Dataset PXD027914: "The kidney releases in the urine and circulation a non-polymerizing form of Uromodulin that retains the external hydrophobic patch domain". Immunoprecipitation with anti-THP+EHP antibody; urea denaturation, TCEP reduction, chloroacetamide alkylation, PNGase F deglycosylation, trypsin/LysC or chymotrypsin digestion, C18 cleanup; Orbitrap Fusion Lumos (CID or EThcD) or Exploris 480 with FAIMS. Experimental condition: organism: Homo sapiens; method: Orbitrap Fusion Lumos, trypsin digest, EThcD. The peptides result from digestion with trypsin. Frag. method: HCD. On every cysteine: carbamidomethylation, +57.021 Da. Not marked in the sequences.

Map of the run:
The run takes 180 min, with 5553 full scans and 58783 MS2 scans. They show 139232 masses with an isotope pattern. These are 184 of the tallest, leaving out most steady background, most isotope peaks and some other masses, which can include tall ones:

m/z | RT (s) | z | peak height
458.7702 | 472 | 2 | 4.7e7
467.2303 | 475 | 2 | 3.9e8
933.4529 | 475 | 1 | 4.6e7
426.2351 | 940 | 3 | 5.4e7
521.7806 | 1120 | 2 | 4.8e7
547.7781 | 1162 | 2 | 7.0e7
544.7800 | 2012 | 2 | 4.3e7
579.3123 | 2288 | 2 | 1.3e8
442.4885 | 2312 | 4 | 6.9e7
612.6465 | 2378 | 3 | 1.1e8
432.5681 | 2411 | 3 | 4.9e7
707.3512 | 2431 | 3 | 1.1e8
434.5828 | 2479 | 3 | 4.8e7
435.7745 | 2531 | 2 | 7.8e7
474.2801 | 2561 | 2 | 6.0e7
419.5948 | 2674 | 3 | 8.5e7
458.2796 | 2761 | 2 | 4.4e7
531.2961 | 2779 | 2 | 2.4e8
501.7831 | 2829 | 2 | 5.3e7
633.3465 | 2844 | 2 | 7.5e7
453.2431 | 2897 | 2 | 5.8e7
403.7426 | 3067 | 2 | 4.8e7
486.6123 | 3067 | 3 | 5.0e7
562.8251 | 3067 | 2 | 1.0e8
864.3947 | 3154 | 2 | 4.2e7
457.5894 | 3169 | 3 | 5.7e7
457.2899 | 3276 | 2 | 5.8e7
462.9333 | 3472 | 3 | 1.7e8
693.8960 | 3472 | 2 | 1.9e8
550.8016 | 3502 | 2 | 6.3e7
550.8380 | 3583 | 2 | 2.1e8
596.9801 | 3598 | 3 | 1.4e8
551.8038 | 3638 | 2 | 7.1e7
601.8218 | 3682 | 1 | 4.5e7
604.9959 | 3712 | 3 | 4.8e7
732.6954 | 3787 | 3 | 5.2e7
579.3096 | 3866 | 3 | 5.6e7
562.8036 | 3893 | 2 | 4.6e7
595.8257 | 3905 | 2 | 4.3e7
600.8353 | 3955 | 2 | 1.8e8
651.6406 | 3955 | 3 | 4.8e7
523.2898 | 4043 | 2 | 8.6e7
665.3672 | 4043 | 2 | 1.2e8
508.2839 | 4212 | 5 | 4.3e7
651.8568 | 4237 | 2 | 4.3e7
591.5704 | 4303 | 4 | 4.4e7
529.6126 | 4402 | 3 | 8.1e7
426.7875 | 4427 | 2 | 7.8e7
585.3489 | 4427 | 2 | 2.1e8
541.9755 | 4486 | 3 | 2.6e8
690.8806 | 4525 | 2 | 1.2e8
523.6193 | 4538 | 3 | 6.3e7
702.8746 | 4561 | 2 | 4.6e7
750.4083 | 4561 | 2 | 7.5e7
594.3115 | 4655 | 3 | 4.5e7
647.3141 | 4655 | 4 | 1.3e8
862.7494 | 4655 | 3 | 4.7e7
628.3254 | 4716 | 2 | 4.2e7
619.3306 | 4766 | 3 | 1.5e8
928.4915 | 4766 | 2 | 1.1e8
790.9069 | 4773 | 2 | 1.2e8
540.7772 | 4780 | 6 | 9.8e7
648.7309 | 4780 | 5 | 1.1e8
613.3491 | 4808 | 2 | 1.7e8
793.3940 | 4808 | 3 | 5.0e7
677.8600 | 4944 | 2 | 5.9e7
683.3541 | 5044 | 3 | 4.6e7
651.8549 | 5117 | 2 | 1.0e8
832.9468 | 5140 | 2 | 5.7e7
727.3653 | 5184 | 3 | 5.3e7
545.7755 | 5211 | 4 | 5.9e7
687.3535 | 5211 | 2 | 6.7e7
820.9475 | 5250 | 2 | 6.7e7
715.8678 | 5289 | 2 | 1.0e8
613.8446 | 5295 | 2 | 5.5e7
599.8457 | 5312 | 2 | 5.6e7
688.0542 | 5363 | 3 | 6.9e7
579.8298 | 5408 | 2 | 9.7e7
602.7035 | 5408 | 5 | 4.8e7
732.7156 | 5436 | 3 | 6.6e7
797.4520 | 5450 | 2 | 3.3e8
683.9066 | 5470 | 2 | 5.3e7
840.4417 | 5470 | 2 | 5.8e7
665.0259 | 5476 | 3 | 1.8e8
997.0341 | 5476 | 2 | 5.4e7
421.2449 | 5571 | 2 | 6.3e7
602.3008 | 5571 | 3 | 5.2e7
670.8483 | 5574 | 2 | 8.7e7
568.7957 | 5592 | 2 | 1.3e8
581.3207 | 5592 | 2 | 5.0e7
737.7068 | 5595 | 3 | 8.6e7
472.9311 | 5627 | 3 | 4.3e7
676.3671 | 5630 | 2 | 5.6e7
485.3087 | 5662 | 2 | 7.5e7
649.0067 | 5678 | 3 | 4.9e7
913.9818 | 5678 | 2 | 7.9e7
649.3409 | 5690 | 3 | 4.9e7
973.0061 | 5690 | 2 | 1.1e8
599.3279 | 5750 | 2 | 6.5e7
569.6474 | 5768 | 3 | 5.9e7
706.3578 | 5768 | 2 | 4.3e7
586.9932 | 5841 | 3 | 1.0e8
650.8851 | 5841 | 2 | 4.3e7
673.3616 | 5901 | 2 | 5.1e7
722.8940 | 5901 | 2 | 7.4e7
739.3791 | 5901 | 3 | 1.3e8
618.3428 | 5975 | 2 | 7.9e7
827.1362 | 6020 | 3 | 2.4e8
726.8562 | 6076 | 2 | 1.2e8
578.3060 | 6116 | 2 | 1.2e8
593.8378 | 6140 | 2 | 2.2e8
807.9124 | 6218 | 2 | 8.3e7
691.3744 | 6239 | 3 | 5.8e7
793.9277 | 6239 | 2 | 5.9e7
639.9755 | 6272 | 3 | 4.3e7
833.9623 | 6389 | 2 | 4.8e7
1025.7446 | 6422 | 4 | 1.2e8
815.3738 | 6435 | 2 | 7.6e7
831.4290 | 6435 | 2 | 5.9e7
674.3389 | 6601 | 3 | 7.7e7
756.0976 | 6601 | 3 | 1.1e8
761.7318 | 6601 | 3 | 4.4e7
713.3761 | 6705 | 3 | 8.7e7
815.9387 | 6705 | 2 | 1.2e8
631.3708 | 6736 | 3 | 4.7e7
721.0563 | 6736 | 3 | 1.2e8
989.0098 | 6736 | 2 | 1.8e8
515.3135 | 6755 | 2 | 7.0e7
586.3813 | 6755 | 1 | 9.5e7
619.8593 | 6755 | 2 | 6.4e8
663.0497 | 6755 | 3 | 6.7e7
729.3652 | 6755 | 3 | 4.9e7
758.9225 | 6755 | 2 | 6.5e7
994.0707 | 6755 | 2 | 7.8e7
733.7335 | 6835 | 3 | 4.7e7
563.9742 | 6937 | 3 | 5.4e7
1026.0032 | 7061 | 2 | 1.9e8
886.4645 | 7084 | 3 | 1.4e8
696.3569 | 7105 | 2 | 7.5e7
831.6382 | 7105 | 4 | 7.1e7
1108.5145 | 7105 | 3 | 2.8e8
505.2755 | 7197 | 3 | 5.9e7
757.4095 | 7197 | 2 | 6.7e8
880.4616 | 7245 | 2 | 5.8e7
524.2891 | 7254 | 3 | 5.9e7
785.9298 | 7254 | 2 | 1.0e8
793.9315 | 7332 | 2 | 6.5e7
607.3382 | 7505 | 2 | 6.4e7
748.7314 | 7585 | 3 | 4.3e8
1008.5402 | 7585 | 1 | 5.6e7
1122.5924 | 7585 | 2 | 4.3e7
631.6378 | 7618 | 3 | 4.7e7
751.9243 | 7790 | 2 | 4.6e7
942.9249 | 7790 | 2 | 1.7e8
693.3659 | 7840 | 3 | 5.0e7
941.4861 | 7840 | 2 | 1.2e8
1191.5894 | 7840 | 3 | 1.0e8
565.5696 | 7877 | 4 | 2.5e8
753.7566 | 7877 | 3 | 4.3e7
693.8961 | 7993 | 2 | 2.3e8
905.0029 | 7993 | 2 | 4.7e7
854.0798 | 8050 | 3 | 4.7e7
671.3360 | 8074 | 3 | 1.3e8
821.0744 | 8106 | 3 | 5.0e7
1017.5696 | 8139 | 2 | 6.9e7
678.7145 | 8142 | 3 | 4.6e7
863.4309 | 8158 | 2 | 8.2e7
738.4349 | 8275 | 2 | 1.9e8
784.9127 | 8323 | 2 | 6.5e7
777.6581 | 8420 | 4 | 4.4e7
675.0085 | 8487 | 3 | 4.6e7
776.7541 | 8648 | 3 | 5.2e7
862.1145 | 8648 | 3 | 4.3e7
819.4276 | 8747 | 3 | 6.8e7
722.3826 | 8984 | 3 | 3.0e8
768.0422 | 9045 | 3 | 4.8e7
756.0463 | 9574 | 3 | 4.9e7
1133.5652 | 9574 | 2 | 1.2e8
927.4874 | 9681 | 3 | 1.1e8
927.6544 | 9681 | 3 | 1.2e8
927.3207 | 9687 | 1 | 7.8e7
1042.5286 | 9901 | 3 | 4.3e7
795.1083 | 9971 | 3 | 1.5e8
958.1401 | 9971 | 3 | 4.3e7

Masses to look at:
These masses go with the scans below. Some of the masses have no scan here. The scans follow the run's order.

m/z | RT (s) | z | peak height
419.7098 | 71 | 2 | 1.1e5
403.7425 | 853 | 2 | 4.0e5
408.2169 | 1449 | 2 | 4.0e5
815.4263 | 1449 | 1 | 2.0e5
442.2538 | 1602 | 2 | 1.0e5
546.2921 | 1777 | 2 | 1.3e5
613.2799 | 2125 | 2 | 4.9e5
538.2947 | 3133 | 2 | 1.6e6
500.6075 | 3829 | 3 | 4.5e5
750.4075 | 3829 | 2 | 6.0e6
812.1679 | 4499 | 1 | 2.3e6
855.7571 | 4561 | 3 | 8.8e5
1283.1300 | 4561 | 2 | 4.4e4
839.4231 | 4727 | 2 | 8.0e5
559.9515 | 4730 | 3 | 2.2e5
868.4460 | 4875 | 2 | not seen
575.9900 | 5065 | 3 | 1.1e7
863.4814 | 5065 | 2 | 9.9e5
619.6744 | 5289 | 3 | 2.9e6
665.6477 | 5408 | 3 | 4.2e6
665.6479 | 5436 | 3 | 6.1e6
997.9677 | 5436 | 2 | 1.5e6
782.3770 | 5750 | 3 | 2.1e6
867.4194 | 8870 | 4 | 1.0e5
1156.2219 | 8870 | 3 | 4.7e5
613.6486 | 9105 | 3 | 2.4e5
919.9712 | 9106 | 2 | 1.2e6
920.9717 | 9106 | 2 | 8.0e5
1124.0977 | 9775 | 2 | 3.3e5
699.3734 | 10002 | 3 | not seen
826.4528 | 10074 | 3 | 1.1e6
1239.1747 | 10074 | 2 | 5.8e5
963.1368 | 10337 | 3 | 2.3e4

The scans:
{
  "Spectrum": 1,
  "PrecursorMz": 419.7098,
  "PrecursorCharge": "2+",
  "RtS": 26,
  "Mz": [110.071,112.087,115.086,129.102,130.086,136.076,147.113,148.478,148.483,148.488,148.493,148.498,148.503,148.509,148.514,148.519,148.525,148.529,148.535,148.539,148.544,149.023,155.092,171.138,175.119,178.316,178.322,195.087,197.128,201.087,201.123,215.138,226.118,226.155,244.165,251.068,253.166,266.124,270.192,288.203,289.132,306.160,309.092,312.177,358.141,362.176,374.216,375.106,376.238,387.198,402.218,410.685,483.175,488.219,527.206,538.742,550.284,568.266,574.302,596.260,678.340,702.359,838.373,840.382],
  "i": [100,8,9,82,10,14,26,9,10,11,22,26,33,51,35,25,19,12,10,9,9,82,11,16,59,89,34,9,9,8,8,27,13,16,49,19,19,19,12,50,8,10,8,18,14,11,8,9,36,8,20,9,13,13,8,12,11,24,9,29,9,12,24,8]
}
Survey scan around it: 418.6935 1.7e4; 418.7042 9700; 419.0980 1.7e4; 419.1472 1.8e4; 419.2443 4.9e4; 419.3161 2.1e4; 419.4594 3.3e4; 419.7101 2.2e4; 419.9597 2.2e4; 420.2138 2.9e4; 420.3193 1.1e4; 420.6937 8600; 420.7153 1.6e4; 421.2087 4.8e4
Matched peaks: -
Call: no peptide assigned

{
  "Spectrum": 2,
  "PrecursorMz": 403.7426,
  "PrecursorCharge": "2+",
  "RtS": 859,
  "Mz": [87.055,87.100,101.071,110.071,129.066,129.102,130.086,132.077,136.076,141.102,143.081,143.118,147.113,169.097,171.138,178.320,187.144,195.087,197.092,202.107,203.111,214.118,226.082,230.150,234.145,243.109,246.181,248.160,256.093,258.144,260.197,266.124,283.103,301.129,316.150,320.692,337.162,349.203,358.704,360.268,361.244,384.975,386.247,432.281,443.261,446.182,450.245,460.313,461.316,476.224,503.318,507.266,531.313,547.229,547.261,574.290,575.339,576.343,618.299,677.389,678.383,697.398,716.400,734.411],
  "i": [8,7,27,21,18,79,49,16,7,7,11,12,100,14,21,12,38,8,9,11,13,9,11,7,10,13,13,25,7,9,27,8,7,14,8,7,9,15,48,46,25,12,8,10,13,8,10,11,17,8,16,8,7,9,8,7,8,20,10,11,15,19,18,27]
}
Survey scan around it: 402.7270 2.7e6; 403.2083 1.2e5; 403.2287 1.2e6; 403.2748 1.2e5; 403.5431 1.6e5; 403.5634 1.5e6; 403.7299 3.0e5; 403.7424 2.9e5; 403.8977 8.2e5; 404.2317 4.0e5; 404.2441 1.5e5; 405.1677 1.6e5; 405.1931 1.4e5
Matched peaks:
mz,ion
147.11,y1+ +K
246.18,y2+ +V
531.31,y5+ +DGI
678.38,y6+ +F
129.10,y1-H2O+
130.09,y1-NH3+
Call: KFDGIVK
Estimated probability: 0.45
Other candidates: KFDGLVK [0.45]
Likely co-fragmented peptide: VNQGLGHAALTK, charge 3, m/z 403.56; its peaks: b2+ 214.12, y2+ 248.16, y3+ 361.24, y4+ 432.28, y5+ 503.32, y7+ 697.40

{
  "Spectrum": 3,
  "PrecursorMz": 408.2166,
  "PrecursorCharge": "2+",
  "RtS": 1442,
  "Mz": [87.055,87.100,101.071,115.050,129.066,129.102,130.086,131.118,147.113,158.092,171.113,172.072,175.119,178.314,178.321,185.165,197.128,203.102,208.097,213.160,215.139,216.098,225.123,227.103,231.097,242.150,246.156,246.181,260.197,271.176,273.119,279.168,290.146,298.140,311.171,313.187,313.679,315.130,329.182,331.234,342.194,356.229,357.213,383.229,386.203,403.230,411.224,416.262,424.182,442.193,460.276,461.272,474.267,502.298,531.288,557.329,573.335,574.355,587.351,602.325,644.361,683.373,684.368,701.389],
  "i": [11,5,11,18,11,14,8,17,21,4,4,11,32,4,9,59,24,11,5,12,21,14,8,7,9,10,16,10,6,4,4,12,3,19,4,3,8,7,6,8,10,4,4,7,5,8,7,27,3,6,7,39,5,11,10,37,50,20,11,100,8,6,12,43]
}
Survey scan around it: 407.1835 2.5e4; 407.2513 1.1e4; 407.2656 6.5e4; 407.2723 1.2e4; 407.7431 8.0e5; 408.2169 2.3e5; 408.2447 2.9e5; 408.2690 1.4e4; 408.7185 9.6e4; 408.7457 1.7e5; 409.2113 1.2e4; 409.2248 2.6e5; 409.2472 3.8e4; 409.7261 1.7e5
Matched peaks:
mz,ion
147.11,y1+ +K
260.20,y2+ +I
331.23,y3+ +A
460.28,y4+ +E
557.33,y5+ +P
279.17,y5++
644.36,y6+ +S
701.39,y7+ +G
115.05,b1+ +(+43.01)-A
172.07,b2+ +G
129.10,y1-H2O+
130.09,y1-NH3+
313.68,y6-H2O++
683.37,y7-H2O+
342.19,y7-H2O++
87.06,a1+
298.14,int(PEA)
411.22,int(PEAI)
Call: (+43.01)-AGSPEAIK
Estimated probability: 0.85
Other candidates: something unlisted [0.15]

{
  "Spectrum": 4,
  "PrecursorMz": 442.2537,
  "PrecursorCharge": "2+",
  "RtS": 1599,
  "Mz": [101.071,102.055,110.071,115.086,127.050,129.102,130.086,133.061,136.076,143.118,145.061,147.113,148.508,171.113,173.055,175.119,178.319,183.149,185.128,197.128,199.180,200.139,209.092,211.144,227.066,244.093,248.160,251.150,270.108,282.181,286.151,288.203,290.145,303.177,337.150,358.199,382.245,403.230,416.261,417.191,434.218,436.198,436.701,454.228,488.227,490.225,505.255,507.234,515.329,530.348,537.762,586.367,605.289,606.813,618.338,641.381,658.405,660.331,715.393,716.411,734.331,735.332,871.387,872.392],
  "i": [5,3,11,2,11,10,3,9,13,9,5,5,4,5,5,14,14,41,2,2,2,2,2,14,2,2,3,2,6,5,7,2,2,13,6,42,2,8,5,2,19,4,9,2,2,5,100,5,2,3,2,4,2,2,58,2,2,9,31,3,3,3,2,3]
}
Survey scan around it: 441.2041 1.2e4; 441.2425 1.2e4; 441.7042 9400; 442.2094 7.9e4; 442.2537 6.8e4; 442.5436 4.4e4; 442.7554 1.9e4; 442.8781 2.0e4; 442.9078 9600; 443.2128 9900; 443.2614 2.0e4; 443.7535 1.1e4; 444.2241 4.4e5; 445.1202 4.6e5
Matched peaks:
mz,ion
175.12,y1+ +R
303.18,y2+ +Q
416.26,y3+ +L
515.33,y4+ +V
586.37,y5+ +A
286.15,y2-NH3+
209.09,b2-H2O+
102.06,a1+
101.07,Q immonium
Call: EPAAVLQR
Estimated probability: 0.85
Other candidates: something unlisted [0.15]
Likely co-fragmented peptide: DQPIHESDLRD, charge 3, m/z 442.21; its peaks: b2+ 244.09, y2+ 290.15, y3+ 403.23, b4+ 454.23, y5+ 605.29, y6+ 734.33, y7+ 871.39

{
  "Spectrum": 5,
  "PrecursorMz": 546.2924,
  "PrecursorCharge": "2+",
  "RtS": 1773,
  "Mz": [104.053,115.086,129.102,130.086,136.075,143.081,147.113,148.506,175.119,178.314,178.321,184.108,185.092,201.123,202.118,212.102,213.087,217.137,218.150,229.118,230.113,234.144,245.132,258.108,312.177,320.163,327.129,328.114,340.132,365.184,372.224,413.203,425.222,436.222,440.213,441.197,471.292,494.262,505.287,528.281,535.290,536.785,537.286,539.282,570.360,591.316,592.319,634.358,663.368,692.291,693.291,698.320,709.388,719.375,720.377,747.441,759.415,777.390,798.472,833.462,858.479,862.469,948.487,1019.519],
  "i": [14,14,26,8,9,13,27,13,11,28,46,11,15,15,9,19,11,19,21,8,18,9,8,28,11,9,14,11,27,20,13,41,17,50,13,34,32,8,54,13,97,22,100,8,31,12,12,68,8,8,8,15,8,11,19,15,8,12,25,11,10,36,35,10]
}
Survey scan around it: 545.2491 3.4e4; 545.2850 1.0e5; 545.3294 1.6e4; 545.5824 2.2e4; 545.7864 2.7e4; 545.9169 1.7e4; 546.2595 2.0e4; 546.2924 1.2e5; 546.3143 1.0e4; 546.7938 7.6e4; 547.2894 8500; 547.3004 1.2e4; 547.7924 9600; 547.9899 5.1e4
Matched peaks:
mz,ion
147.11,y1+ +K
218.15,y2+ +A
365.18,y3+ +M(+15.99)
436.22,y4+ +A
535.29,y5+ +V
634.36,y6+ +V
747.44,y7+ +L
862.47,y8+ +D
230.11,b2+ +QT
129.10,y1-H2O+
130.09,y1-NH3+
201.12,y2-NH3+
372.22,y4-CH4SO+
471.29,y5-CH4SO+
570.36,y6-CH4SO+
798.47,y8-CH4SO+
212.10,b2-H2O+
213.09,b2-NH3+
327.13,b3-H2O+
328.11,b3-NH3+
440.21,b4-H2O+
441.20,b4-NH3+
539.28,b5-H2O+
709.39,b7-H2O+
202.12,a2+
537.29,precursor-H2O++
229.12,int(DL)
104.05,M immonium
Call: QTDLVVAM(+15.99)AK
Estimated probability: 0.99
Other candidates: none close

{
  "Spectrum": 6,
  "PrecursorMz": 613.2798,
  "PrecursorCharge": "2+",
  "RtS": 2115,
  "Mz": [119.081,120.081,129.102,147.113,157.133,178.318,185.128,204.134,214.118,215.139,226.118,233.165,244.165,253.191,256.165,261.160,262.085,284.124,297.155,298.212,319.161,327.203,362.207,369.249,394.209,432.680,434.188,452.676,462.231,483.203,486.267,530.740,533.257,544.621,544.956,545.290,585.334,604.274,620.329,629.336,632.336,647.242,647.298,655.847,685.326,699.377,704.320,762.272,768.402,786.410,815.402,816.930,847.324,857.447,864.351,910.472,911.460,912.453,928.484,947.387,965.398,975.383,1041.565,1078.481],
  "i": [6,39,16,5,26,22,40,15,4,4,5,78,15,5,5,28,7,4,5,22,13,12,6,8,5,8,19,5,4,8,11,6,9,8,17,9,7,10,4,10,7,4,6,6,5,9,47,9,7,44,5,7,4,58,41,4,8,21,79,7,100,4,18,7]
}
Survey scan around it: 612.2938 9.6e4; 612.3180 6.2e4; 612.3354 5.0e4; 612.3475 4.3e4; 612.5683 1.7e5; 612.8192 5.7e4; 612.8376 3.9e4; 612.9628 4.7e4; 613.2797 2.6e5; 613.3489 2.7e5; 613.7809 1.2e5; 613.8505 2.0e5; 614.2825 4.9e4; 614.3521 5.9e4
Matched peaks:
mz,ion
147.11,y1+ +K
204.13,y2+ +G
319.16,y3+ +D
434.19,y4+ +D
533.26,y5+ +V
647.30,y6+ +N
704.32,y7+ +G
864.35,y8+ +C
432.68,y8++
965.40,y9+ +T
483.20,y9++
1078.48,y10+ +L
261.16,b2+ +FL
362.21,b3+ +T
129.10,y1-H2O+
847.32,y8-NH3+
947.39,y9-H2O+
530.74,y10-H2O++
233.17,a2+
604.27,precursor-H2O++
214.12,int(NV)
215.14,int(LT)
262.09,int(TC)
120.08,F immonium
Call: FLTCGNVDDGK
Estimated probability: 0.98
Other candidates: none close
Likely co-fragmented peptide: ALIAASNVNQPK, charge 2, m/z 613.35; its peaks: b2+ 185.13, y2+ 244.17, b3+ 298.21, b4+ 369.25, y4+ 486.27, y5+ 585.33, y6+ 699.38, y7+ 786.41, y8+ 857.45, y9+ 928.48, y10+ 1041.57

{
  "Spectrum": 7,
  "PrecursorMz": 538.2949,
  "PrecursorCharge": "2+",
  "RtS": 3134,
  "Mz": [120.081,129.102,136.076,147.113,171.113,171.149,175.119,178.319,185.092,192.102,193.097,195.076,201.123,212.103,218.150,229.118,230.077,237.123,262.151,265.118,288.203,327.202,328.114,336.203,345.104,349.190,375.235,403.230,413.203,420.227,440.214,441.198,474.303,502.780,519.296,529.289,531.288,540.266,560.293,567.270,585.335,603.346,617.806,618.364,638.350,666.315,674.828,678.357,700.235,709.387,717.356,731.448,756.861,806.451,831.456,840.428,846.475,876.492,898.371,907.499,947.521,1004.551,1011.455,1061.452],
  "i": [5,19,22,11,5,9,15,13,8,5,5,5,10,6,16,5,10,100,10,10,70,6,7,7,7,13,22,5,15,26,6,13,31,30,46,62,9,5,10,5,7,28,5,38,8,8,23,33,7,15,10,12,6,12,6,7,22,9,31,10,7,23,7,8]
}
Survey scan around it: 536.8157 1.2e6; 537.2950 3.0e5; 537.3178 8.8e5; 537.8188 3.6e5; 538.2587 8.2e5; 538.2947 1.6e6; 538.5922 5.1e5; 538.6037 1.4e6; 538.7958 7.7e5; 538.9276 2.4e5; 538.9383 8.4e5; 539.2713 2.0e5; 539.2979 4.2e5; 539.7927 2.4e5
Compared with scan 5, the neutral mass is about 16.00 Da lighter. Recurring here: that scan's y1+ and y2+. Shifted by that mass: scan 5's y3+ to 349.19, y4+ to 420.23, y5+ to 519.30, y6+ to 618.36, y7+ to 731.45.
Matched peaks:
mz,ion
147.11,y1+ +K
218.15,y2+ +A
349.19,y3+ +M
420.23,y4+ +A
519.30,y5+ +V
618.36,y6+ +V
731.45,y7+ +L
846.48,y8+ +D
947.52,y9+ +T
129.10,y1-H2O+
201.12,y2-NH3+
212.10,b2-H2O+
328.11,b3-NH3+
440.21,b4-H2O+
441.20,b4-NH3+
540.27,b5-NH3+
638.35,b6-H2O+
709.39,b7-H2O+
840.43,b8-H2O+
529.29,precursor-H2O++
Call: QTDLVVAMAK
Estimated probability: 0.99
Other candidates: none close
Likely co-fragmented peptide: TYNDDPTKFQDLR, charge 3, m/z 538.26; its peaks: y1+ 175.12, b2+ 265.12, y2+ 288.20, y3+ 403.23, y4+ 531.29, y5+ 678.36, y6+ 806.45, y7+ 907.50, y8+ 1004.55

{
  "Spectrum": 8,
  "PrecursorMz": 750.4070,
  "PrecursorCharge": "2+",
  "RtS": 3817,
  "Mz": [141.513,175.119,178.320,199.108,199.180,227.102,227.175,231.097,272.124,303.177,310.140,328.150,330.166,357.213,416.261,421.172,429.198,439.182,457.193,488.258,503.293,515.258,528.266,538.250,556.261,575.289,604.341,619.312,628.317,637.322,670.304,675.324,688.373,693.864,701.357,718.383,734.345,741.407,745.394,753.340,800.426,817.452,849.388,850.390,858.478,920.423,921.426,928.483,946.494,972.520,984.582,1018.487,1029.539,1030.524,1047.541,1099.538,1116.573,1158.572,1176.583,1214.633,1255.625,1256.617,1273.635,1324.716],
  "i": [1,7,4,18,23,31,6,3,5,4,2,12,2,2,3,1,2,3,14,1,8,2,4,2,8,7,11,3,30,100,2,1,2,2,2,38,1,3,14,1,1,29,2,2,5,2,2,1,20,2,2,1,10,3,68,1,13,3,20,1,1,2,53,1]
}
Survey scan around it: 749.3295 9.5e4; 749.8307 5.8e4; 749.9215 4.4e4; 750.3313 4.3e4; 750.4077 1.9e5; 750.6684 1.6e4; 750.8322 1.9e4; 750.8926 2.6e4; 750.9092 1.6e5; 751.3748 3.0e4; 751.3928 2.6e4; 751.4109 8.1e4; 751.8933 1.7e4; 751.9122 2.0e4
Matched peaks:
mz,ion
175.12,y1+ +R
303.18,y2+ +Q
416.26,y3+ +L
503.29,y4+ +S
604.34,y5+ +T
718.38,y6+ +N
817.45,y7+ +V
946.49,y8+ +E
1047.54,y9+ +T
1176.58,y10+ +E
1273.64,y11+ +P
637.32,y11++
693.86,y12++ +I
227.18,b2+ +LI
701.36,y6-NH3+
800.43,y7-NH3+
928.48,y8-H2O+
1029.54,y9-H2O+
1030.52,y9-NH3+
1158.57,y10-H2O+
1255.63,y11-H2O+
1256.62,y11-NH3+
628.32,y11-H2O++
199.18,a2+
741.41,precursor-H2O++
199.11,int(PE-CO)
227.10,int(PE)
231.10,int(ET)
310.14,int(PET-H2O)
328.15,int(PET)
330.17,int(TEV)
457.19,int(PETE)
556.26,int(PETEV)
670.30,int(PETEVN)
Call: LIPETEVNTSLQR
Estimated probability: 0.99
Other candidates: none close
Likely co-fragmented peptide: VDGLSGNLGISANQR, charge 2, m/z 750.89; its peaks: b3+ 272.12, y4+ 488.26, y5+ 575.29, y6+ 688.37, y7+ 745.39, y8+ 858.48, y9+ 972.52, y11+ 1116.57

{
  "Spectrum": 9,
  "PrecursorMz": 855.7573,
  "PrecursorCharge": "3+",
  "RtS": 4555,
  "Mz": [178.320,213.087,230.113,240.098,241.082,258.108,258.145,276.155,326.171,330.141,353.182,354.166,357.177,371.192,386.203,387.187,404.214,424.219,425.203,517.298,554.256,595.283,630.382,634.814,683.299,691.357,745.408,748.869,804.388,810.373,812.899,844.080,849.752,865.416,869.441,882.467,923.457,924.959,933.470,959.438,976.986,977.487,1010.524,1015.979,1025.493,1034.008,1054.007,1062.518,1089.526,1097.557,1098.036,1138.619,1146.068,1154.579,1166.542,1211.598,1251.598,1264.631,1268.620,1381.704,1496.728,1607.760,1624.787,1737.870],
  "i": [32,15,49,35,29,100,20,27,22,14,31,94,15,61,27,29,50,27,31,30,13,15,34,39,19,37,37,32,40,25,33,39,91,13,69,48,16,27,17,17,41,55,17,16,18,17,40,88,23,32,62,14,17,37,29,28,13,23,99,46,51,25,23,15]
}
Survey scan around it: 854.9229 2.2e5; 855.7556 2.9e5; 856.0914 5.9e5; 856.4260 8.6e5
Matched peaks:
mz,ion
276.16,y2+ +EK
404.21,y3+ +Q
517.30,y4+ +I
630.38,y5+ +L
745.41,y6+ +D
882.47,y7+ +H
1010.52,y8+ +Q
1097.56,y9+ +S
1211.60,y10+ +N
1268.62,y11+ +G
634.81,y11++
1381.70,y12+ +L
691.36,y12++
1496.73,y13+ +D
748.87,y13++
1624.79,y14+ +Q
812.90,y14++
1737.87,y15+ +L
869.44,y15++
933.47,y16++ +Q
976.99,y17++ +S
1034.01,y18++ +N
1062.52,y19++ +G
1098.04,y20++ +A
1154.58,y21++ +L
258.11,b2+ +QE
371.19,b3+ +L
258.15,y2-H2O+
386.20,y3-H2O+
387.19,y3-NH3+
1251.60,y11-NH3+
1607.76,y14-NH3+
804.39,y14-NH3++
924.96,y16-NH3++
1025.49,y18-NH3++
1054.01,y19-NH3++
1089.53,y20-NH3++
1146.07,y21-NH3++
240.10,b2-H2O+
241.08,b2-NH3+
353.18,b3-H2O+
354.17,b3-NH3+
424.22,b4-H2O+
425.20,b4-NH3+
595.28,b6-H2O+
683.30,b7-NH3+
810.37,b8-H2O+
923.46,b9-H2O+
1166.54,b11-H2O+
959.44,b18-H2O++
1015.98,b19-H2O++
230.11,a2+
849.75,precursor-H2O+++
330.14,int(NSQ)
357.18,int(LQD)
977.49,y17++ M+1
Call: QELAGNSQLQDLGNSQHDLIQEK
Estimated probability: 0.99
Other candidates: none close

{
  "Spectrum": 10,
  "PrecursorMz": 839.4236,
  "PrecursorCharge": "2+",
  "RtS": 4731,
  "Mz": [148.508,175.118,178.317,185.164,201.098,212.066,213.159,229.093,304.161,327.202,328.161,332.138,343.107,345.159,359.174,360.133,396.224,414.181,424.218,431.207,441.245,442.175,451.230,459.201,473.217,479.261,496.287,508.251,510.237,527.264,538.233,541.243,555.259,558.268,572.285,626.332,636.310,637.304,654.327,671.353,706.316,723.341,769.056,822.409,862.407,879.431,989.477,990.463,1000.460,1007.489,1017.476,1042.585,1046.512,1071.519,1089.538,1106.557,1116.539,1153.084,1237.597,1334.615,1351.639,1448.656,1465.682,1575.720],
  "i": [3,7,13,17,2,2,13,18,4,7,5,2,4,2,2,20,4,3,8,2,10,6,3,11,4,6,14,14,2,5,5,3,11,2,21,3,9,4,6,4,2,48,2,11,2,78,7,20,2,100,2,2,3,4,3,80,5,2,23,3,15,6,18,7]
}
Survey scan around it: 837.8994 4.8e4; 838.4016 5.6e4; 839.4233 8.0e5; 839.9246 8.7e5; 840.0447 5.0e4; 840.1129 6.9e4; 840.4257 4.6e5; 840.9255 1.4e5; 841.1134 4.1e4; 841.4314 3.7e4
Matched peaks:
mz,ion
175.12,y1+ +R
304.16,y2+ +E
451.23,y3+ +F
508.25,y4+ +G
636.31,y5+ +Q
723.34,y6+ +S
822.41,y7+ +V
879.43,y8+ +G
1007.49,y9+ +Q
1106.56,y10+ +V
1237.60,y11+ +M
1351.64,y12+ +N
1465.68,y13+ +N
213.16,b2+ +LV
327.20,b3+ +N
441.25,b4+ +N
572.29,b5+ +M
671.35,b6+ +V
706.32,y6-NH3+
862.41,y8-NH3+
989.48,y9-H2O+
990.46,y9-NH3+
1089.54,y10-NH3+
1334.62,y12-NH3+
1448.66,y13-NH3+
424.22,b4-NH3+
555.26,b5-NH3+
654.33,b6-NH3+
185.16,a2+
201.10,int(NN-CO)
229.09,int(NN)
328.16,int(VNN)
345.16,int(NMV)
359.17,int(MVQ)
360.13,int(NNM)
459.20,int(VNNM)
473.22,int(NMVQ)
Call: LVNNMVQGVSQGFER
Estimated probability: 0.99
Other candidates: none close

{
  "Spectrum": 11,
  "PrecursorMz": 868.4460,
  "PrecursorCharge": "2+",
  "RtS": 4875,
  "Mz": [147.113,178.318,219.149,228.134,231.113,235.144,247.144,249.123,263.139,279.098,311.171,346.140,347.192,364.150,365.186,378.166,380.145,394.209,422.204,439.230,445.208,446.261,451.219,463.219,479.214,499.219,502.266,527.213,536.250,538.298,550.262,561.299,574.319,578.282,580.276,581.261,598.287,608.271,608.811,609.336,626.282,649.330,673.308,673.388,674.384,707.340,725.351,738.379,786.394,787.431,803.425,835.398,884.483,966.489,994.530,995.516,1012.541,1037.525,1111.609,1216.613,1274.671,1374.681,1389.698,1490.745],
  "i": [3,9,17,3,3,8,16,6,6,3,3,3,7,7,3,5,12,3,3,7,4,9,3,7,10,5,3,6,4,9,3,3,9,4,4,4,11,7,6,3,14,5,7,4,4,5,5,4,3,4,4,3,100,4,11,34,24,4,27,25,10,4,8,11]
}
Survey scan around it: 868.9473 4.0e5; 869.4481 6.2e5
Matched peaks:
mz,ion
147.11,y1+ +K
536.25,y5+
673.31,y6+ +H
786.39,y7+ +I
1216.61,y11+
608.81,y11++
1374.68,y13+ +GT
249.12,b2+ +FT
231.11,b2-H2O+
502.27,b5-H2O+
Call: FTLGTPGYLIHGSNMK
Estimated probability: 0.90
Other candidates: none close
Likely co-fragmented peptide: VFTDYVQPNVQVAEK, charge 2, m/z 868.95; its peaks: b2+ 247.14, y3+ 347.19, y4+ 446.26, b4+ 463.22, y5+ 574.32, b5+ 626.28, y6+ 673.39, b6+ 725.35, y7+ 787.43, y8+ 884.48, y9+ 1012.54, y10+ 1111.61, y11+ 1274.67, y12+ 1389.70, y13+ 1490.75

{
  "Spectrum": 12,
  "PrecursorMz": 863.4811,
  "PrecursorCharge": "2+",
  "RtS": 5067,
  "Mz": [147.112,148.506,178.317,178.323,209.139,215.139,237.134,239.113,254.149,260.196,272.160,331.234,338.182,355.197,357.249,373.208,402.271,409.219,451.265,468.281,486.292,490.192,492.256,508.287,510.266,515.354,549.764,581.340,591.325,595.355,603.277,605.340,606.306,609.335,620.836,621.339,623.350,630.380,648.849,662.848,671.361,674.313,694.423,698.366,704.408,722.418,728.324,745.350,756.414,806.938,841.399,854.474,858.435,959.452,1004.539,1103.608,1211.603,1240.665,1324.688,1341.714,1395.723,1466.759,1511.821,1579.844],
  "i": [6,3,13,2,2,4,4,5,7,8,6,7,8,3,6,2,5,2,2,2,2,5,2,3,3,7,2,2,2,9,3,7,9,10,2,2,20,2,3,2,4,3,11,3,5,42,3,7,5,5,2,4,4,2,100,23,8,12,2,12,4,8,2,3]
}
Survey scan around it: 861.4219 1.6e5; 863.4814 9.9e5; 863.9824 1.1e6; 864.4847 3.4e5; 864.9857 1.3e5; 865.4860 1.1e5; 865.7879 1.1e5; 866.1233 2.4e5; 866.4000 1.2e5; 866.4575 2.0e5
Matched peaks:
mz,ion
147.11,y1+ +K
260.20,y2+ +L
331.23,y3+ +A
402.27,y4+ +A
515.35,y5+ +L
630.38,y6+ +D
1004.54,y9+ +PYN
1103.61,y10+ +V
1240.67,y11+ +H
620.84,y11++
1341.71,y12+ +T
671.36,y12++
1511.82,y14+ +GI
756.41,y14++
806.94,y15++ +T
215.14,b2+ +IT
272.16,b3+ +G
486.29,b5+ +IT
623.35,b6+ +H
722.42,b7+ +V
1211.60,b11+
606.31,b11++
1324.69,b12+ +L
662.85,b12++
1395.72,b13+ +A
698.37,b13++
1466.76,b14+ +A
1579.84,b15+ +L
254.15,b3-H2O+
468.28,b5-H2O+
605.34,b6-H2O+
704.41,b7-H2O+
595.36,a6+
694.42,a7+
854.47,precursor-H2O++
209.14,int(HV-CO)
237.13,int(HV)
239.11,int(TH)
338.18,int(THV)
373.21,int(TGIT)
409.22,int(GITH)
451.27,int(ITHV)
490.19,int(PYND)
603.28,int(PYNDL)
674.31,int(PYNDLA)
621.34,y11++ M+1
Call: ITGITHVPYNDLAALK
Estimated probability: 0.99
Other candidates: none close

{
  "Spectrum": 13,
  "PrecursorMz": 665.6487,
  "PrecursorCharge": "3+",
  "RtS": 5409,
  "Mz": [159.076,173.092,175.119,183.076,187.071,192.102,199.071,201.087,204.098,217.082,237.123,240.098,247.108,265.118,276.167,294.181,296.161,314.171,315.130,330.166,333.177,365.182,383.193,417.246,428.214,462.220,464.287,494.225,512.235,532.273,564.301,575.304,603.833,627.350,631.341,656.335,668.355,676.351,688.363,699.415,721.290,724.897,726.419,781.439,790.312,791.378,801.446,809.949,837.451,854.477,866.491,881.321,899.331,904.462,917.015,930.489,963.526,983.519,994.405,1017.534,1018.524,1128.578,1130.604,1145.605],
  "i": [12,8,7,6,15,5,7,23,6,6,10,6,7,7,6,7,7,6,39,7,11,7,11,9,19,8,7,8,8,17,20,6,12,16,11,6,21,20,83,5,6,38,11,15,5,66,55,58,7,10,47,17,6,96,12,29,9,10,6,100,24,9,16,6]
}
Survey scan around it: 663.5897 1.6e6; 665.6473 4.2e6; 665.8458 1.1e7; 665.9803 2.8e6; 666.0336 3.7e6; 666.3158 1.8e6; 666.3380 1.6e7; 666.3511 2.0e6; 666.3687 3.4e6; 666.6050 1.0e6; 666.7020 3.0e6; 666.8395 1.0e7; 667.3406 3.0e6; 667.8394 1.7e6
Matched peaks:
mz,ion
294.18,y2+ +FK
464.29,y4+ +GL
627.35,y5+ +Y
726.42,y6+ +V
854.48,y7+ +Q
983.52,y8+ +E
315.13,b3+ +EQG
899.33,b8+
837.45,y7-NH3+
240.10,b2-H2O+
721.29,b7-H2O+
881.32,b8-H2O+
994.41,b9-H2O+
Call: EQGTHEGCIEQVYGLFK
Estimated probability: 0.90
Other candidates: none close
Likely co-fragmented peptide: EALSELGVDLER, charge 2, m/z 665.85; its peaks: y1+ 175.12, b2+ 201.09, b3+ 314.17, y3+ 417.25, y4+ 532.27, y5+ 631.34, y6+ 688.36, y7+ 801.45, y8+ 930.49, y10+ 1130.60

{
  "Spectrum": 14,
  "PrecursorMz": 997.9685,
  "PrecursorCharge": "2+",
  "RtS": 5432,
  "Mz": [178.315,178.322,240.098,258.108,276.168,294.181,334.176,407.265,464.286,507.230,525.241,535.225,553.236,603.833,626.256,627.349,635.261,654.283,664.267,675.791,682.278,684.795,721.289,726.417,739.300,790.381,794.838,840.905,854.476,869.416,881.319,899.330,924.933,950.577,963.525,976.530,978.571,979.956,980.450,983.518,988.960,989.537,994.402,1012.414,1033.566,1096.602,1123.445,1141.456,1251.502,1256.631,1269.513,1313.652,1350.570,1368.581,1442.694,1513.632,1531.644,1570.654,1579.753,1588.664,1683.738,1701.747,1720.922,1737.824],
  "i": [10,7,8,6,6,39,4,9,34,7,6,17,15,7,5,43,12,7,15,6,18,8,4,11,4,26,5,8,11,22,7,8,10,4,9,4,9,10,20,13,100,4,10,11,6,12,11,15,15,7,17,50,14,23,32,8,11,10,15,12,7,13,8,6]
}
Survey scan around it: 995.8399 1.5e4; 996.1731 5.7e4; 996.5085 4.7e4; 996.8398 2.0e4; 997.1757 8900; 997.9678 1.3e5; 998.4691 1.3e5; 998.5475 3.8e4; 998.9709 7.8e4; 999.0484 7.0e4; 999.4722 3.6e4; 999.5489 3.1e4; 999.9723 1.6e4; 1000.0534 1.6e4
The same neutral mass as scan 13, in a different charge state and at about the same time. Shared peaks include scan 13's b8+, y2+, y4+, y5+, y6+, y7+ and y8+.
Matched peaks:
mz,ion
294.18,y2+ +FK
407.27,y3+ +L
464.29,y4+ +G
627.35,y5+ +Y
726.42,y6+ +V
854.48,y7+ +Q
983.52,y8+ +E
1096.60,y9+ +I
1256.63,y10+ +C
1313.65,y11+ +G
1442.69,y12+ +E
1579.75,y13+ +H
790.38,y13++
840.91,y14++ +T
1737.82,y15+ +G
869.42,y15++
258.11,b2+ +EQ
553.24,b5+ +GTH
682.28,b6+ +E
739.30,b7+ +G
899.33,b8+ +C
1012.41,b9+ +I
1141.46,b10+ +E
1269.51,b11+ +Q
635.26,b11++
1368.58,b12+ +V
684.80,b12++
1531.64,b13+ +Y
1588.66,b14+ +G
794.84,b14++
1701.75,b15+ +L
276.17,y2-H2O+
240.10,b2-H2O+
535.23,b5-H2O+
664.27,b6-H2O+
721.29,b7-H2O+
881.32,b8-H2O+
994.40,b9-H2O+
1123.45,b10-H2O+
1251.50,b11-H2O+
626.26,b11-H2O++
1350.57,b12-H2O+
675.79,b12-H2O++
1513.63,b13-H2O+
1570.65,b14-H2O+
1683.74,b15-H2O+
525.24,a5+
654.28,a6+
988.96,precursor-H2O++
334.18,int(YGL)
Call: EQGTHEGCIEQVYGLFK
Estimated probability: 0.99
Other candidates: none close

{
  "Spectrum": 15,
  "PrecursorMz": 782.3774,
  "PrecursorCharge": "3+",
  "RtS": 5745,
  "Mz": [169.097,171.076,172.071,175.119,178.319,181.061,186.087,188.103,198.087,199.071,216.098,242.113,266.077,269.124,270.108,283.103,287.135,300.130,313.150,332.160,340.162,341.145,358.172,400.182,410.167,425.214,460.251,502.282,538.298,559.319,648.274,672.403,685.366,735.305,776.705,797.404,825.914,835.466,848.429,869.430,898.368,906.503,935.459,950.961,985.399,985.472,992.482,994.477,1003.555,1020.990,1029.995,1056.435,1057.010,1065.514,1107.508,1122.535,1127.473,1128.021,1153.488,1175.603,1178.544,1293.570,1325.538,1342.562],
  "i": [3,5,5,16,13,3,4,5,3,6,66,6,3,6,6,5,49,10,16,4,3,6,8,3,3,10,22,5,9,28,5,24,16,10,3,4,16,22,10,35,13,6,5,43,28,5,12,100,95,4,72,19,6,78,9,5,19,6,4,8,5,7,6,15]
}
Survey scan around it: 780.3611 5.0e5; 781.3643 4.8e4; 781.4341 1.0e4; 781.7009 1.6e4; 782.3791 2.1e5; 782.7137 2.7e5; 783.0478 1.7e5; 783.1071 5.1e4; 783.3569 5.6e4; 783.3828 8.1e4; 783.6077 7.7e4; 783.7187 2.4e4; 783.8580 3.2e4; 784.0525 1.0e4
Matched peaks:
mz,ion
175.12,y1+ +R
460.25,y4+ +GLD
559.32,y5+ +V
672.40,y6+ +I
835.47,y7+ +Y
906.50,y8+ +A
1003.56,y9+ +P
502.28,y9++
1175.60,y11+ +GD
797.40,y14++ +FRD
825.91,y15++ +G
869.43,y16++ +S
950.96,y17++ +Y
994.48,y18++ +S
1030.00,y19++ +A
1065.51,y20++ +A
1122.54,y21++ +N
216.10,b2+ +TN
287.14,b3+ +A
358.17,b4+ +A
1342.56,b13+
985.47,y18-H2O++
1020.99,y19-H2O++
1057.01,y20-NH3++
198.09,b2-H2O+
199.07,b2-NH3+
269.12,b3-H2O+
270.11,b3-NH3+
340.16,b4-H2O+
341.15,b4-NH3+
1153.49,b11-NH3+
1325.54,b13-NH3+
188.10,a2+
776.71,precursor-NH3+++
169.10,int(PA)
186.09,int(NA)
332.16,int(PAY)
Call: TNAASYSGFRDGDPAYIVGLDR
Estimated probability: 0.99
Other candidates: none close

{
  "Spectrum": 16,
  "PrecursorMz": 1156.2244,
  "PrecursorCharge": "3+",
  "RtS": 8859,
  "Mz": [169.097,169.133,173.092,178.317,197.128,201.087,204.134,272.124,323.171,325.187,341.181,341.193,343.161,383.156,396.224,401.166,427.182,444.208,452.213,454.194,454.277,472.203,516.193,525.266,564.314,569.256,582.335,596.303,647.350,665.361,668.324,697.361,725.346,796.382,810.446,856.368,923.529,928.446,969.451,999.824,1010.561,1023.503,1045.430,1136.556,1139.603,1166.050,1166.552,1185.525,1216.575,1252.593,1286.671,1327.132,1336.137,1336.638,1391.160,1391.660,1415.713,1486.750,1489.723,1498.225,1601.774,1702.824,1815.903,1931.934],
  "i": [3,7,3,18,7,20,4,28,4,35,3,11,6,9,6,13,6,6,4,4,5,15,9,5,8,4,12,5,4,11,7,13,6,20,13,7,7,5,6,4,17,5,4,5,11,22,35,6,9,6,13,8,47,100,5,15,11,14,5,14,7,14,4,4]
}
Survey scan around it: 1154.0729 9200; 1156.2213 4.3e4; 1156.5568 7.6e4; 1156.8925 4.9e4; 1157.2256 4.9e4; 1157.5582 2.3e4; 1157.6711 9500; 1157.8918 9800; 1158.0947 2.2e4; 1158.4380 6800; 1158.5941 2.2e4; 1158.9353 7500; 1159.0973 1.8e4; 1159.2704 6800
Matched peaks:
mz,ion
204.13,y2+ +GK
341.19,y3+ +H
454.28,y4+ +L
582.34,y5+ +Q
697.36,y6+ +D
810.45,y7+ +L
923.53,y8+ +L
1010.56,y9+ +S
1139.60,y10+ +E
1286.67,y11+ +F
1415.71,y12+ +E
1486.75,y13+ +A
1601.77,y14+ +D
1702.82,y15+ +T
1815.90,y16+ +I
1166.05,y21++
1216.58,y22++ +T
1336.14,y25++ +PAA
1498.23,y28++ +PVQ
201.09,b2+ +AE
272.12,b3+ +A
401.17,b4+ +E
472.20,b5+ +A
569.26,b6+ +P
668.32,b7+ +V
796.38,b8+ +Q
1136.56,b12+
1327.13,y25-H2O++
1391.16,y26-H2O++
1391.66,y26-NH3++
1489.72,y28-NH3++
383.16,b4-H2O+
454.19,b5-H2O+
173.09,a2+
444.21,a5+
169.10,int(AP)
169.13,int(PV-CO)
197.13,int(PV)
325.19,int(PVQ)
341.18,int(PAAT)
396.22,int(APVQ)
516.19,int(PSSED)
525.27,int(PAATPS)
564.31,int(PVQPAA)
1166.55,y21++ M+1
1336.64,y25++ M+1
Call: AEAEAPVQPAATPSSEDITDAEFESLLDQLHGK
Estimated probability: 0.99
Other candidates: none close

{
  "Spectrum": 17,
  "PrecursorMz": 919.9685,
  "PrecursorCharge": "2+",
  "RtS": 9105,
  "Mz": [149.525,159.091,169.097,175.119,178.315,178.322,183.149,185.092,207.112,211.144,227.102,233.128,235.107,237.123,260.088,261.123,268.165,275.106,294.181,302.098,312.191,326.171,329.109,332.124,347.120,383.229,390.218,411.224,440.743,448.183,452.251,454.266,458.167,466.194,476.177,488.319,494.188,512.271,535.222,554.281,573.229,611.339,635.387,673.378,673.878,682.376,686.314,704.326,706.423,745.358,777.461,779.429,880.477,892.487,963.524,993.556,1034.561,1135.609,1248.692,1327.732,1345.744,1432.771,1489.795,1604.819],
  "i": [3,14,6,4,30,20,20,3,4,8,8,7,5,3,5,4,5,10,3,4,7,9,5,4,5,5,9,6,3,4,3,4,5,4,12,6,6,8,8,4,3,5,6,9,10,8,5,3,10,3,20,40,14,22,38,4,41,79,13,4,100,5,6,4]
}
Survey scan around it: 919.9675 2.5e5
Matched peaks:
mz,ion
175.12,y1+ +R
488.32,y4+ +SLL
635.39,y5+ +F
706.42,y6+ +A
777.46,y7+ +A
892.49,y8+ +D
963.52,y9+ +A
1034.56,y10+ +A
1135.61,y11+ +T
1248.69,y12+ +I
1345.74,y13+ +P
673.38,y13++
1432.77,y14+ +S
1489.80,y15+ +G
1604.82,y16+ +D
235.11,b2+ +FS
494.19,b5+ +DGS
704.33,b7+ +PI
1327.73,y13-H2O+
332.12,b3-H2O+
476.18,b5-H2O+
573.23,b6-H2O+
686.31,b7-H2O+
207.11,a2+
466.19,a5+
183.15,int(PI-CO)
185.09,int(SP)
211.14,int(PI)
260.09,int(SDG)
294.18,int(PIT-H2O)
312.19,int(PIT)
347.12,int(SDGS)
383.23,int(PITA)
454.27,int(PITAA)
673.88,y13++ M+1
Call: FSDGSPITAADAAFSLLR
Estimated probability: 0.99
Other candidates: none close

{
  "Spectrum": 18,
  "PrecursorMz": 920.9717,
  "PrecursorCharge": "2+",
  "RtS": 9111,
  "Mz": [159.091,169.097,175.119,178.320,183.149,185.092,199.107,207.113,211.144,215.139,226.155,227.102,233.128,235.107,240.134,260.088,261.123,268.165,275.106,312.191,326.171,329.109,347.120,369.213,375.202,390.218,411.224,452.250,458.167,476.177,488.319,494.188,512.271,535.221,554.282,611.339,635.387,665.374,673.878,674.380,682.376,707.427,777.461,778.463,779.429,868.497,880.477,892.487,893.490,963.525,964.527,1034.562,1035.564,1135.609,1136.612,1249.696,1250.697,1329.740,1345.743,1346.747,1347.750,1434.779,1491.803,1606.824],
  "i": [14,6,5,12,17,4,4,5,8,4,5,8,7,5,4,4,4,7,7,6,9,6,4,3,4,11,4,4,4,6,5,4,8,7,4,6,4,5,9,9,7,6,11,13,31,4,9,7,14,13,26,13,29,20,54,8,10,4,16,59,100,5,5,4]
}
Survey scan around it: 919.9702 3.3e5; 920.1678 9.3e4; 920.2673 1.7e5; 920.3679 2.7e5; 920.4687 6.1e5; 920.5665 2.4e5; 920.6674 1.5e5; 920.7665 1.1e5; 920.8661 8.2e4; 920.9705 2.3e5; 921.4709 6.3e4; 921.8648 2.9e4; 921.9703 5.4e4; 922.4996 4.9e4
Matched peaks:
mz,ion
175.12,y1+ +R
488.32,y4+ +SLL
635.39,y5+ +F
777.46,y7+ +AA
892.49,y8+ +D
963.53,y9+ +A
1034.56,y10+ +A
1135.61,y11+ +T
1345.74,y13+ +PI
235.11,b2+ +FS
494.19,b5+ +DGS
476.18,b5-H2O+
207.11,a2+
778.46,y7+ M+1
893.49,y8+ M+1
964.53,y9+ M+1
1035.56,y10+ M+1
1136.61,y11+ M+1
1346.75,y13+ M+1
1347.75,y13+ M+2
Call: FSDGSPITAADAAFSLLR selected as M+2
Estimated probability: 0.99
Other candidates: none close

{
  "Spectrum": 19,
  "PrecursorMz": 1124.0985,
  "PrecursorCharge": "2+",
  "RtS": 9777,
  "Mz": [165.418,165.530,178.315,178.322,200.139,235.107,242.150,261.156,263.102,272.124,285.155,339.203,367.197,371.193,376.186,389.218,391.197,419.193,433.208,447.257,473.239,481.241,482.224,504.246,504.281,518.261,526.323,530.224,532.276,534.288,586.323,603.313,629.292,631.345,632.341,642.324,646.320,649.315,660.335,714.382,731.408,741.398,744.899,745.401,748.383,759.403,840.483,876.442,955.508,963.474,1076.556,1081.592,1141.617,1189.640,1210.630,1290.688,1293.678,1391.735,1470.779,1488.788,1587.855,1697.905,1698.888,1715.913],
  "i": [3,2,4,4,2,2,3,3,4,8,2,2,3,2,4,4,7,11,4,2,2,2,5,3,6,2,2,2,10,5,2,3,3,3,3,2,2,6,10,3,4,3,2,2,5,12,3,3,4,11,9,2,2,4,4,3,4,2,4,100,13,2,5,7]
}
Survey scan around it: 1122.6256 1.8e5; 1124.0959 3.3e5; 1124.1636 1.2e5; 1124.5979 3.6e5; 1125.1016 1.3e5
Matched peaks:
mz,ion
261.16,y3+ +GGK
447.26,y5+ +SV
534.29,y6+ +S
649.32,y7+ +D
748.38,y8+ +V
876.44,y9+ +Q
963.47,y10+ +S
1076.56,y11+ +L
1189.64,y12+ +L
1290.69,y13+ +T
1391.74,y14+ +T
1488.79,y15+ +P
744.90,y15++
1587.86,y16+ +V
1715.91,y17+ +Q
272.12,b3+ +GVD
419.19,b4+ +F
532.28,b5+ +I
660.34,b6+ +Q
759.40,b7+ +V
586.32,y12-H2O++
1470.78,y15-H2O+
1697.91,y17-H2O+
1698.89,y17-NH3+
642.32,b6-H2O+
741.40,b7-H2O+
391.20,a4+
504.28,a5+
632.34,a6+
731.41,a7+
235.11,int(DF-CO)
242.15,int(IQ)
263.10,int(DF)
376.19,int(DFI)
389.22,int(FIQ)
504.25,int(DFIQ)
526.32,int(PTTLL)
745.40,y15++ M+1
Call: GVDFIQVPTTLLSQVDSSVGGK
Estimated probability: 0.99
Other candidates: none close

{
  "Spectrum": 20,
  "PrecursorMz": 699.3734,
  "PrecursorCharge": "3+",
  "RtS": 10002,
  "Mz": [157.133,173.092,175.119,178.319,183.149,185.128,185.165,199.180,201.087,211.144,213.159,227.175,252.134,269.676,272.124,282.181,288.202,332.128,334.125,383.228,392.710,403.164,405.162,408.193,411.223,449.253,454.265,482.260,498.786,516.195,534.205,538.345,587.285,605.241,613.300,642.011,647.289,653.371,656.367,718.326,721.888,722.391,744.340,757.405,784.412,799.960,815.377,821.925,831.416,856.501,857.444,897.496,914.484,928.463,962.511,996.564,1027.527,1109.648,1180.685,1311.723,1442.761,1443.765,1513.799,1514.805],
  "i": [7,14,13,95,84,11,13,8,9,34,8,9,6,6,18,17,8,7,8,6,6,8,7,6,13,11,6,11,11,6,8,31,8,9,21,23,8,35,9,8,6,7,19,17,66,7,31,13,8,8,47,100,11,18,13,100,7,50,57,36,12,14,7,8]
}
Matched peaks:
mz,ion
175.12,y1+ +R
288.20,y2+ +L
538.35,y4+ +HL
269.68,y4++
653.37,y5+ +D
784.41,y6+ +M
392.71,y6++
897.50,y7+ +L
449.25,y7++
996.56,y8+ +V
498.79,y8++
1109.65,y9+ +I
1180.69,y10+ +A
1311.72,y11+ +M
656.37,y11++
1442.76,y12+ +M
721.89,y12++
1513.80,y13+ +A
757.41,y13++
821.93,y14++ +E
857.44,y15++ +A
962.51,y17++ +PI
642.01,y17+++
173.09,b2+ +AT
383.23,b4+ +PI
454.27,b5+ +A
252.13,b3-H2O+
157.13,int(IA-CO)
183.15,int(PI-CO)
185.13,int(IA)
185.17,int(IV-CO)
199.18,int(LL-CO)
201.09,int(AE)
211.14,int(PI)
213.16,int(IV)
227.18,int(LL)
272.12,int(AEA)
282.18,int(PIA)
332.13,int(EAM)
334.13,int(AMM)
403.16,int(AEAM)
405.16,int(AMMA)
411.22,int(PIAE)
482.26,int(PIAEA)
613.30,int(PIAEAM)
722.39,y12++ M+1
1443.77,y12+ M+1
1514.81,y13+ M+1
Call: ATPIAEAMMAIVLMDHLLR
Estimated probability: 0.90
Other candidates: ATPIAEAMMALVLMDHLLR [0.10]

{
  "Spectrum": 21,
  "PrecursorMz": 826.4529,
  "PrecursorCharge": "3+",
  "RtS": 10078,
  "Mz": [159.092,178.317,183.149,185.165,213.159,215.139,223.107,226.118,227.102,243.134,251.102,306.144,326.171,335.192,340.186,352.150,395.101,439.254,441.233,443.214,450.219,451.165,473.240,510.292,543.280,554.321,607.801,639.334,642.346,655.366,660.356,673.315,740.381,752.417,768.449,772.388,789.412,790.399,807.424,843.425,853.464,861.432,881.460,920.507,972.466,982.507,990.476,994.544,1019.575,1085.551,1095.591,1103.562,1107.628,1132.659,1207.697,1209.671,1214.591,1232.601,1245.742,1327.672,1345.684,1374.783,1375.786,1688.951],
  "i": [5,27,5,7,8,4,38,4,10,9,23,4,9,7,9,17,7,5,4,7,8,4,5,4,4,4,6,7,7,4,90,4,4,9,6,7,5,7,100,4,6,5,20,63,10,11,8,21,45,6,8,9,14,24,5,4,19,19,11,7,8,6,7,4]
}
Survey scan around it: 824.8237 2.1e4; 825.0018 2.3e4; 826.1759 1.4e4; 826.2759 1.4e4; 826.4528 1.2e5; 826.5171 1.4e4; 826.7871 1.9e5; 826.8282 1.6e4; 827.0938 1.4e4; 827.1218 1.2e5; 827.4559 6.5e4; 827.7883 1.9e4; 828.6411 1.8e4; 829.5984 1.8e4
Matched peaks:
mz,ion
335.19,y3+ +STK
450.22,y4+ +D
660.36,y6+ +PL
807.42,y7+ +F
920.51,y8+ +L
1019.58,y9+ +V
510.29,y9++
1132.66,y10+ +L
1245.74,y11+ +I
1374.78,y12+ +E
251.10,b2+ +SY
352.15,b3+ +T
790.40,b7+
861.43,b8+ +A
990.48,b9+ +E
1103.56,b10+ +L
1232.60,b11+ +E
1345.68,b12+ +I
642.35,y6-H2O+
789.41,y7-H2O+
673.32,b6-H2O+
772.39,b7-H2O+
843.43,b8-H2O+
972.47,b9-H2O+
1085.55,b10-H2O+
1214.59,b11-H2O+
1327.67,b12-H2O+
223.11,a2+
185.17,int(LV-CO)
213.16,int(LV)
215.14,int(EL-CO)
227.10,int(PE)
243.13,int(EL)
326.17,int(PLD)
340.19,int(PEL)
439.25,int(PELV)
441.23,int(TPEL)
443.21,int(AELE)
473.24,int(FPLD)
639.33,int(PELVAE)
1375.79,y12+ M+1
Call: SYTPELVAELEILVLFPLDSTK
Estimated probability: 0.99
Other candidates: none close

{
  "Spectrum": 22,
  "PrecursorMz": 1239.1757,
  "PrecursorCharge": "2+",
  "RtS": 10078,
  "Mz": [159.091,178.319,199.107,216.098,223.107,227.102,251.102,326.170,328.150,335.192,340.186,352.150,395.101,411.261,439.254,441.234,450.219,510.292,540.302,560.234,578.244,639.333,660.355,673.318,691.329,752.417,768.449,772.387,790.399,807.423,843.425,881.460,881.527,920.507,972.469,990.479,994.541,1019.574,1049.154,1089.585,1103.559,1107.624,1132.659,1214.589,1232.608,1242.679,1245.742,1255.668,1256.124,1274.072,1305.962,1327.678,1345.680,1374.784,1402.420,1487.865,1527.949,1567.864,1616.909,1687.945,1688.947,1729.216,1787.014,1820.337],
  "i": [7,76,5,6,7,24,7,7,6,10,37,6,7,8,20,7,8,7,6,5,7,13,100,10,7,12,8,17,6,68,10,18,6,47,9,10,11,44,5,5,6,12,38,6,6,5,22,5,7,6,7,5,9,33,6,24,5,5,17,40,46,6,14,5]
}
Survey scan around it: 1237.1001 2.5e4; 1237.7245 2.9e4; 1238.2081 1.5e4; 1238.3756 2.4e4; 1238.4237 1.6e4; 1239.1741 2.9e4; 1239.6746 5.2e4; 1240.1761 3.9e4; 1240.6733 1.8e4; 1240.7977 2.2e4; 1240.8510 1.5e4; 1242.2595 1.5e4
Same neutral mass as scan 21, at another charge and at about the same time. Recurring here: that scan's y4+, y6+, y7+, y8+, y9+, y10+, y11+ and y12+.
Matched peaks:
mz,ion
335.19,y3+ +STK
450.22,y4+ +D
660.36,y6+ +PL
807.42,y7+ +F
920.51,y8+ +L
1019.57,y9+ +V
1132.66,y10+ +L
1245.74,y11+ +I
1374.78,y12+ +E
1487.87,y13+ +L
1616.91,y14+ +E
1687.95,y15+ +A
1787.01,y16+ +V
251.10,b2+ +SY
352.15,b3+ +T
578.24,b5+ +PE
691.33,b6+ +L
790.40,b7+ +V
990.48,b9+ +AE
1103.56,b10+ +L
1232.61,b11+ +E
1345.68,b12+ +I
560.23,b5-H2O+
673.32,b6-H2O+
772.39,b7-H2O+
843.43,b8-H2O+
972.47,b9-H2O+
1214.59,b11-H2O+
1327.68,b12-H2O+
223.11,a2+
199.11,int(TP)
227.10,int(PE)
326.17,int(PLD)
328.15,int(TPE)
340.19,int(PEL)
439.25,int(PELV)
441.23,int(TPEL)
510.29,int(PELVA)
639.33,int(PELVAE)
1688.95,y15+ M+1
Call: SYTPELVAELEILVLFPLDSTK
Estimated probability: 0.99
Other candidates: none close

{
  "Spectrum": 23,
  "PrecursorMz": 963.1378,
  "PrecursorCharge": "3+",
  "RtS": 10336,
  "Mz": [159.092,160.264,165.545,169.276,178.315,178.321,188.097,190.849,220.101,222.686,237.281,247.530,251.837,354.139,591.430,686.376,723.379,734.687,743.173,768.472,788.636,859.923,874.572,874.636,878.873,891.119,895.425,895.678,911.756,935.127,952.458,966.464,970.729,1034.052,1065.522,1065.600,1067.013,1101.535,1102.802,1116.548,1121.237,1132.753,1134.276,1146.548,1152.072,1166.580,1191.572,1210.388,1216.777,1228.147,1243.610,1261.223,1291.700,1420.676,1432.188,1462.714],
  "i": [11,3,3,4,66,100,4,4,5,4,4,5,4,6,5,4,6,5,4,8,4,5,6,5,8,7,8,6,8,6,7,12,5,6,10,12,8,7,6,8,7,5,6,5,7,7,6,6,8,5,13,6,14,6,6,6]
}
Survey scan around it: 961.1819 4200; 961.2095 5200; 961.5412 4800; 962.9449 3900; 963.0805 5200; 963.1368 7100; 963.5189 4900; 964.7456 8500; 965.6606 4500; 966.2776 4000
Matched peaks: -
Call: unidentified

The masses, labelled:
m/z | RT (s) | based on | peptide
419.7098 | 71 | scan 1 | no label
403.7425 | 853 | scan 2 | KFDGIVK (I or L uncertain)
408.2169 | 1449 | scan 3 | (+43.01)-AGSPEAIK
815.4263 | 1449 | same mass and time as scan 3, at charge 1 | (+43.01)-AGSPEAIK
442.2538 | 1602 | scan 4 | EPAAVLQR
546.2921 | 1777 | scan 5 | QTDLVVAM(+15.99)AK
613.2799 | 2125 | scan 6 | FLTCGNVDDGK
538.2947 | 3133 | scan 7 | QTDLVVAMAK
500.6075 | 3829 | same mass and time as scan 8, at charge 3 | LIPETEVNTSLQR
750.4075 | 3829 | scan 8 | LIPETEVNTSLQR
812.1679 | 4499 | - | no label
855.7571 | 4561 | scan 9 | QELAGNSQLQDLGNSQHDLIQEK
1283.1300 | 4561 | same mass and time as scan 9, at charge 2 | QELAGNSQLQDLGNSQHDLIQEK
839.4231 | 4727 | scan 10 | LVNNMVQGVSQGFER
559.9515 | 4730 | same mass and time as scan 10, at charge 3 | LVNNMVQGVSQGFER
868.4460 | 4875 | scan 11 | FTLGTPGYLIHGSNMK
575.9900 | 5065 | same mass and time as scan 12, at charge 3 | ITGITHVPYNDLAALK
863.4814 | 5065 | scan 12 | ITGITHVPYNDLAALK
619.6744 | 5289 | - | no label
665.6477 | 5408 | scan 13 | EQGTHEGCIEQVYGLFK
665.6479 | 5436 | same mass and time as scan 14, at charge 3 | EQGTHEGCIEQVYGLFK
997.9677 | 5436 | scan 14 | EQGTHEGCIEQVYGLFK
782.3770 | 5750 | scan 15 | TNAASYSGFRDGDPAYIVGLDR
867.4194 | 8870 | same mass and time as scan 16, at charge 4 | AEAEAPVQPAATPSSEDITDAEFESLLDQLHGK
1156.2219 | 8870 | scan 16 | AEAEAPVQPAATPSSEDITDAEFESLLDQLHGK
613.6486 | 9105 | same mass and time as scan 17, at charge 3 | FSDGSPITAADAAFSLLR
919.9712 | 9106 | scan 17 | FSDGSPITAADAAFSLLR
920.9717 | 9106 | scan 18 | FSDGSPITAADAAFSLLR selected as M+2
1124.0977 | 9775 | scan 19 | GVDFIQVPTTLLSQVDSSVGGK
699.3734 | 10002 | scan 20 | ATPIAEAMMAIVLMDHLLR
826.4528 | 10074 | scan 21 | SYTPELVAELEILVLFPLDSTK
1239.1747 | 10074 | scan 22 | SYTPELVAELEILVLFPLDSTK
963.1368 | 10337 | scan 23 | no label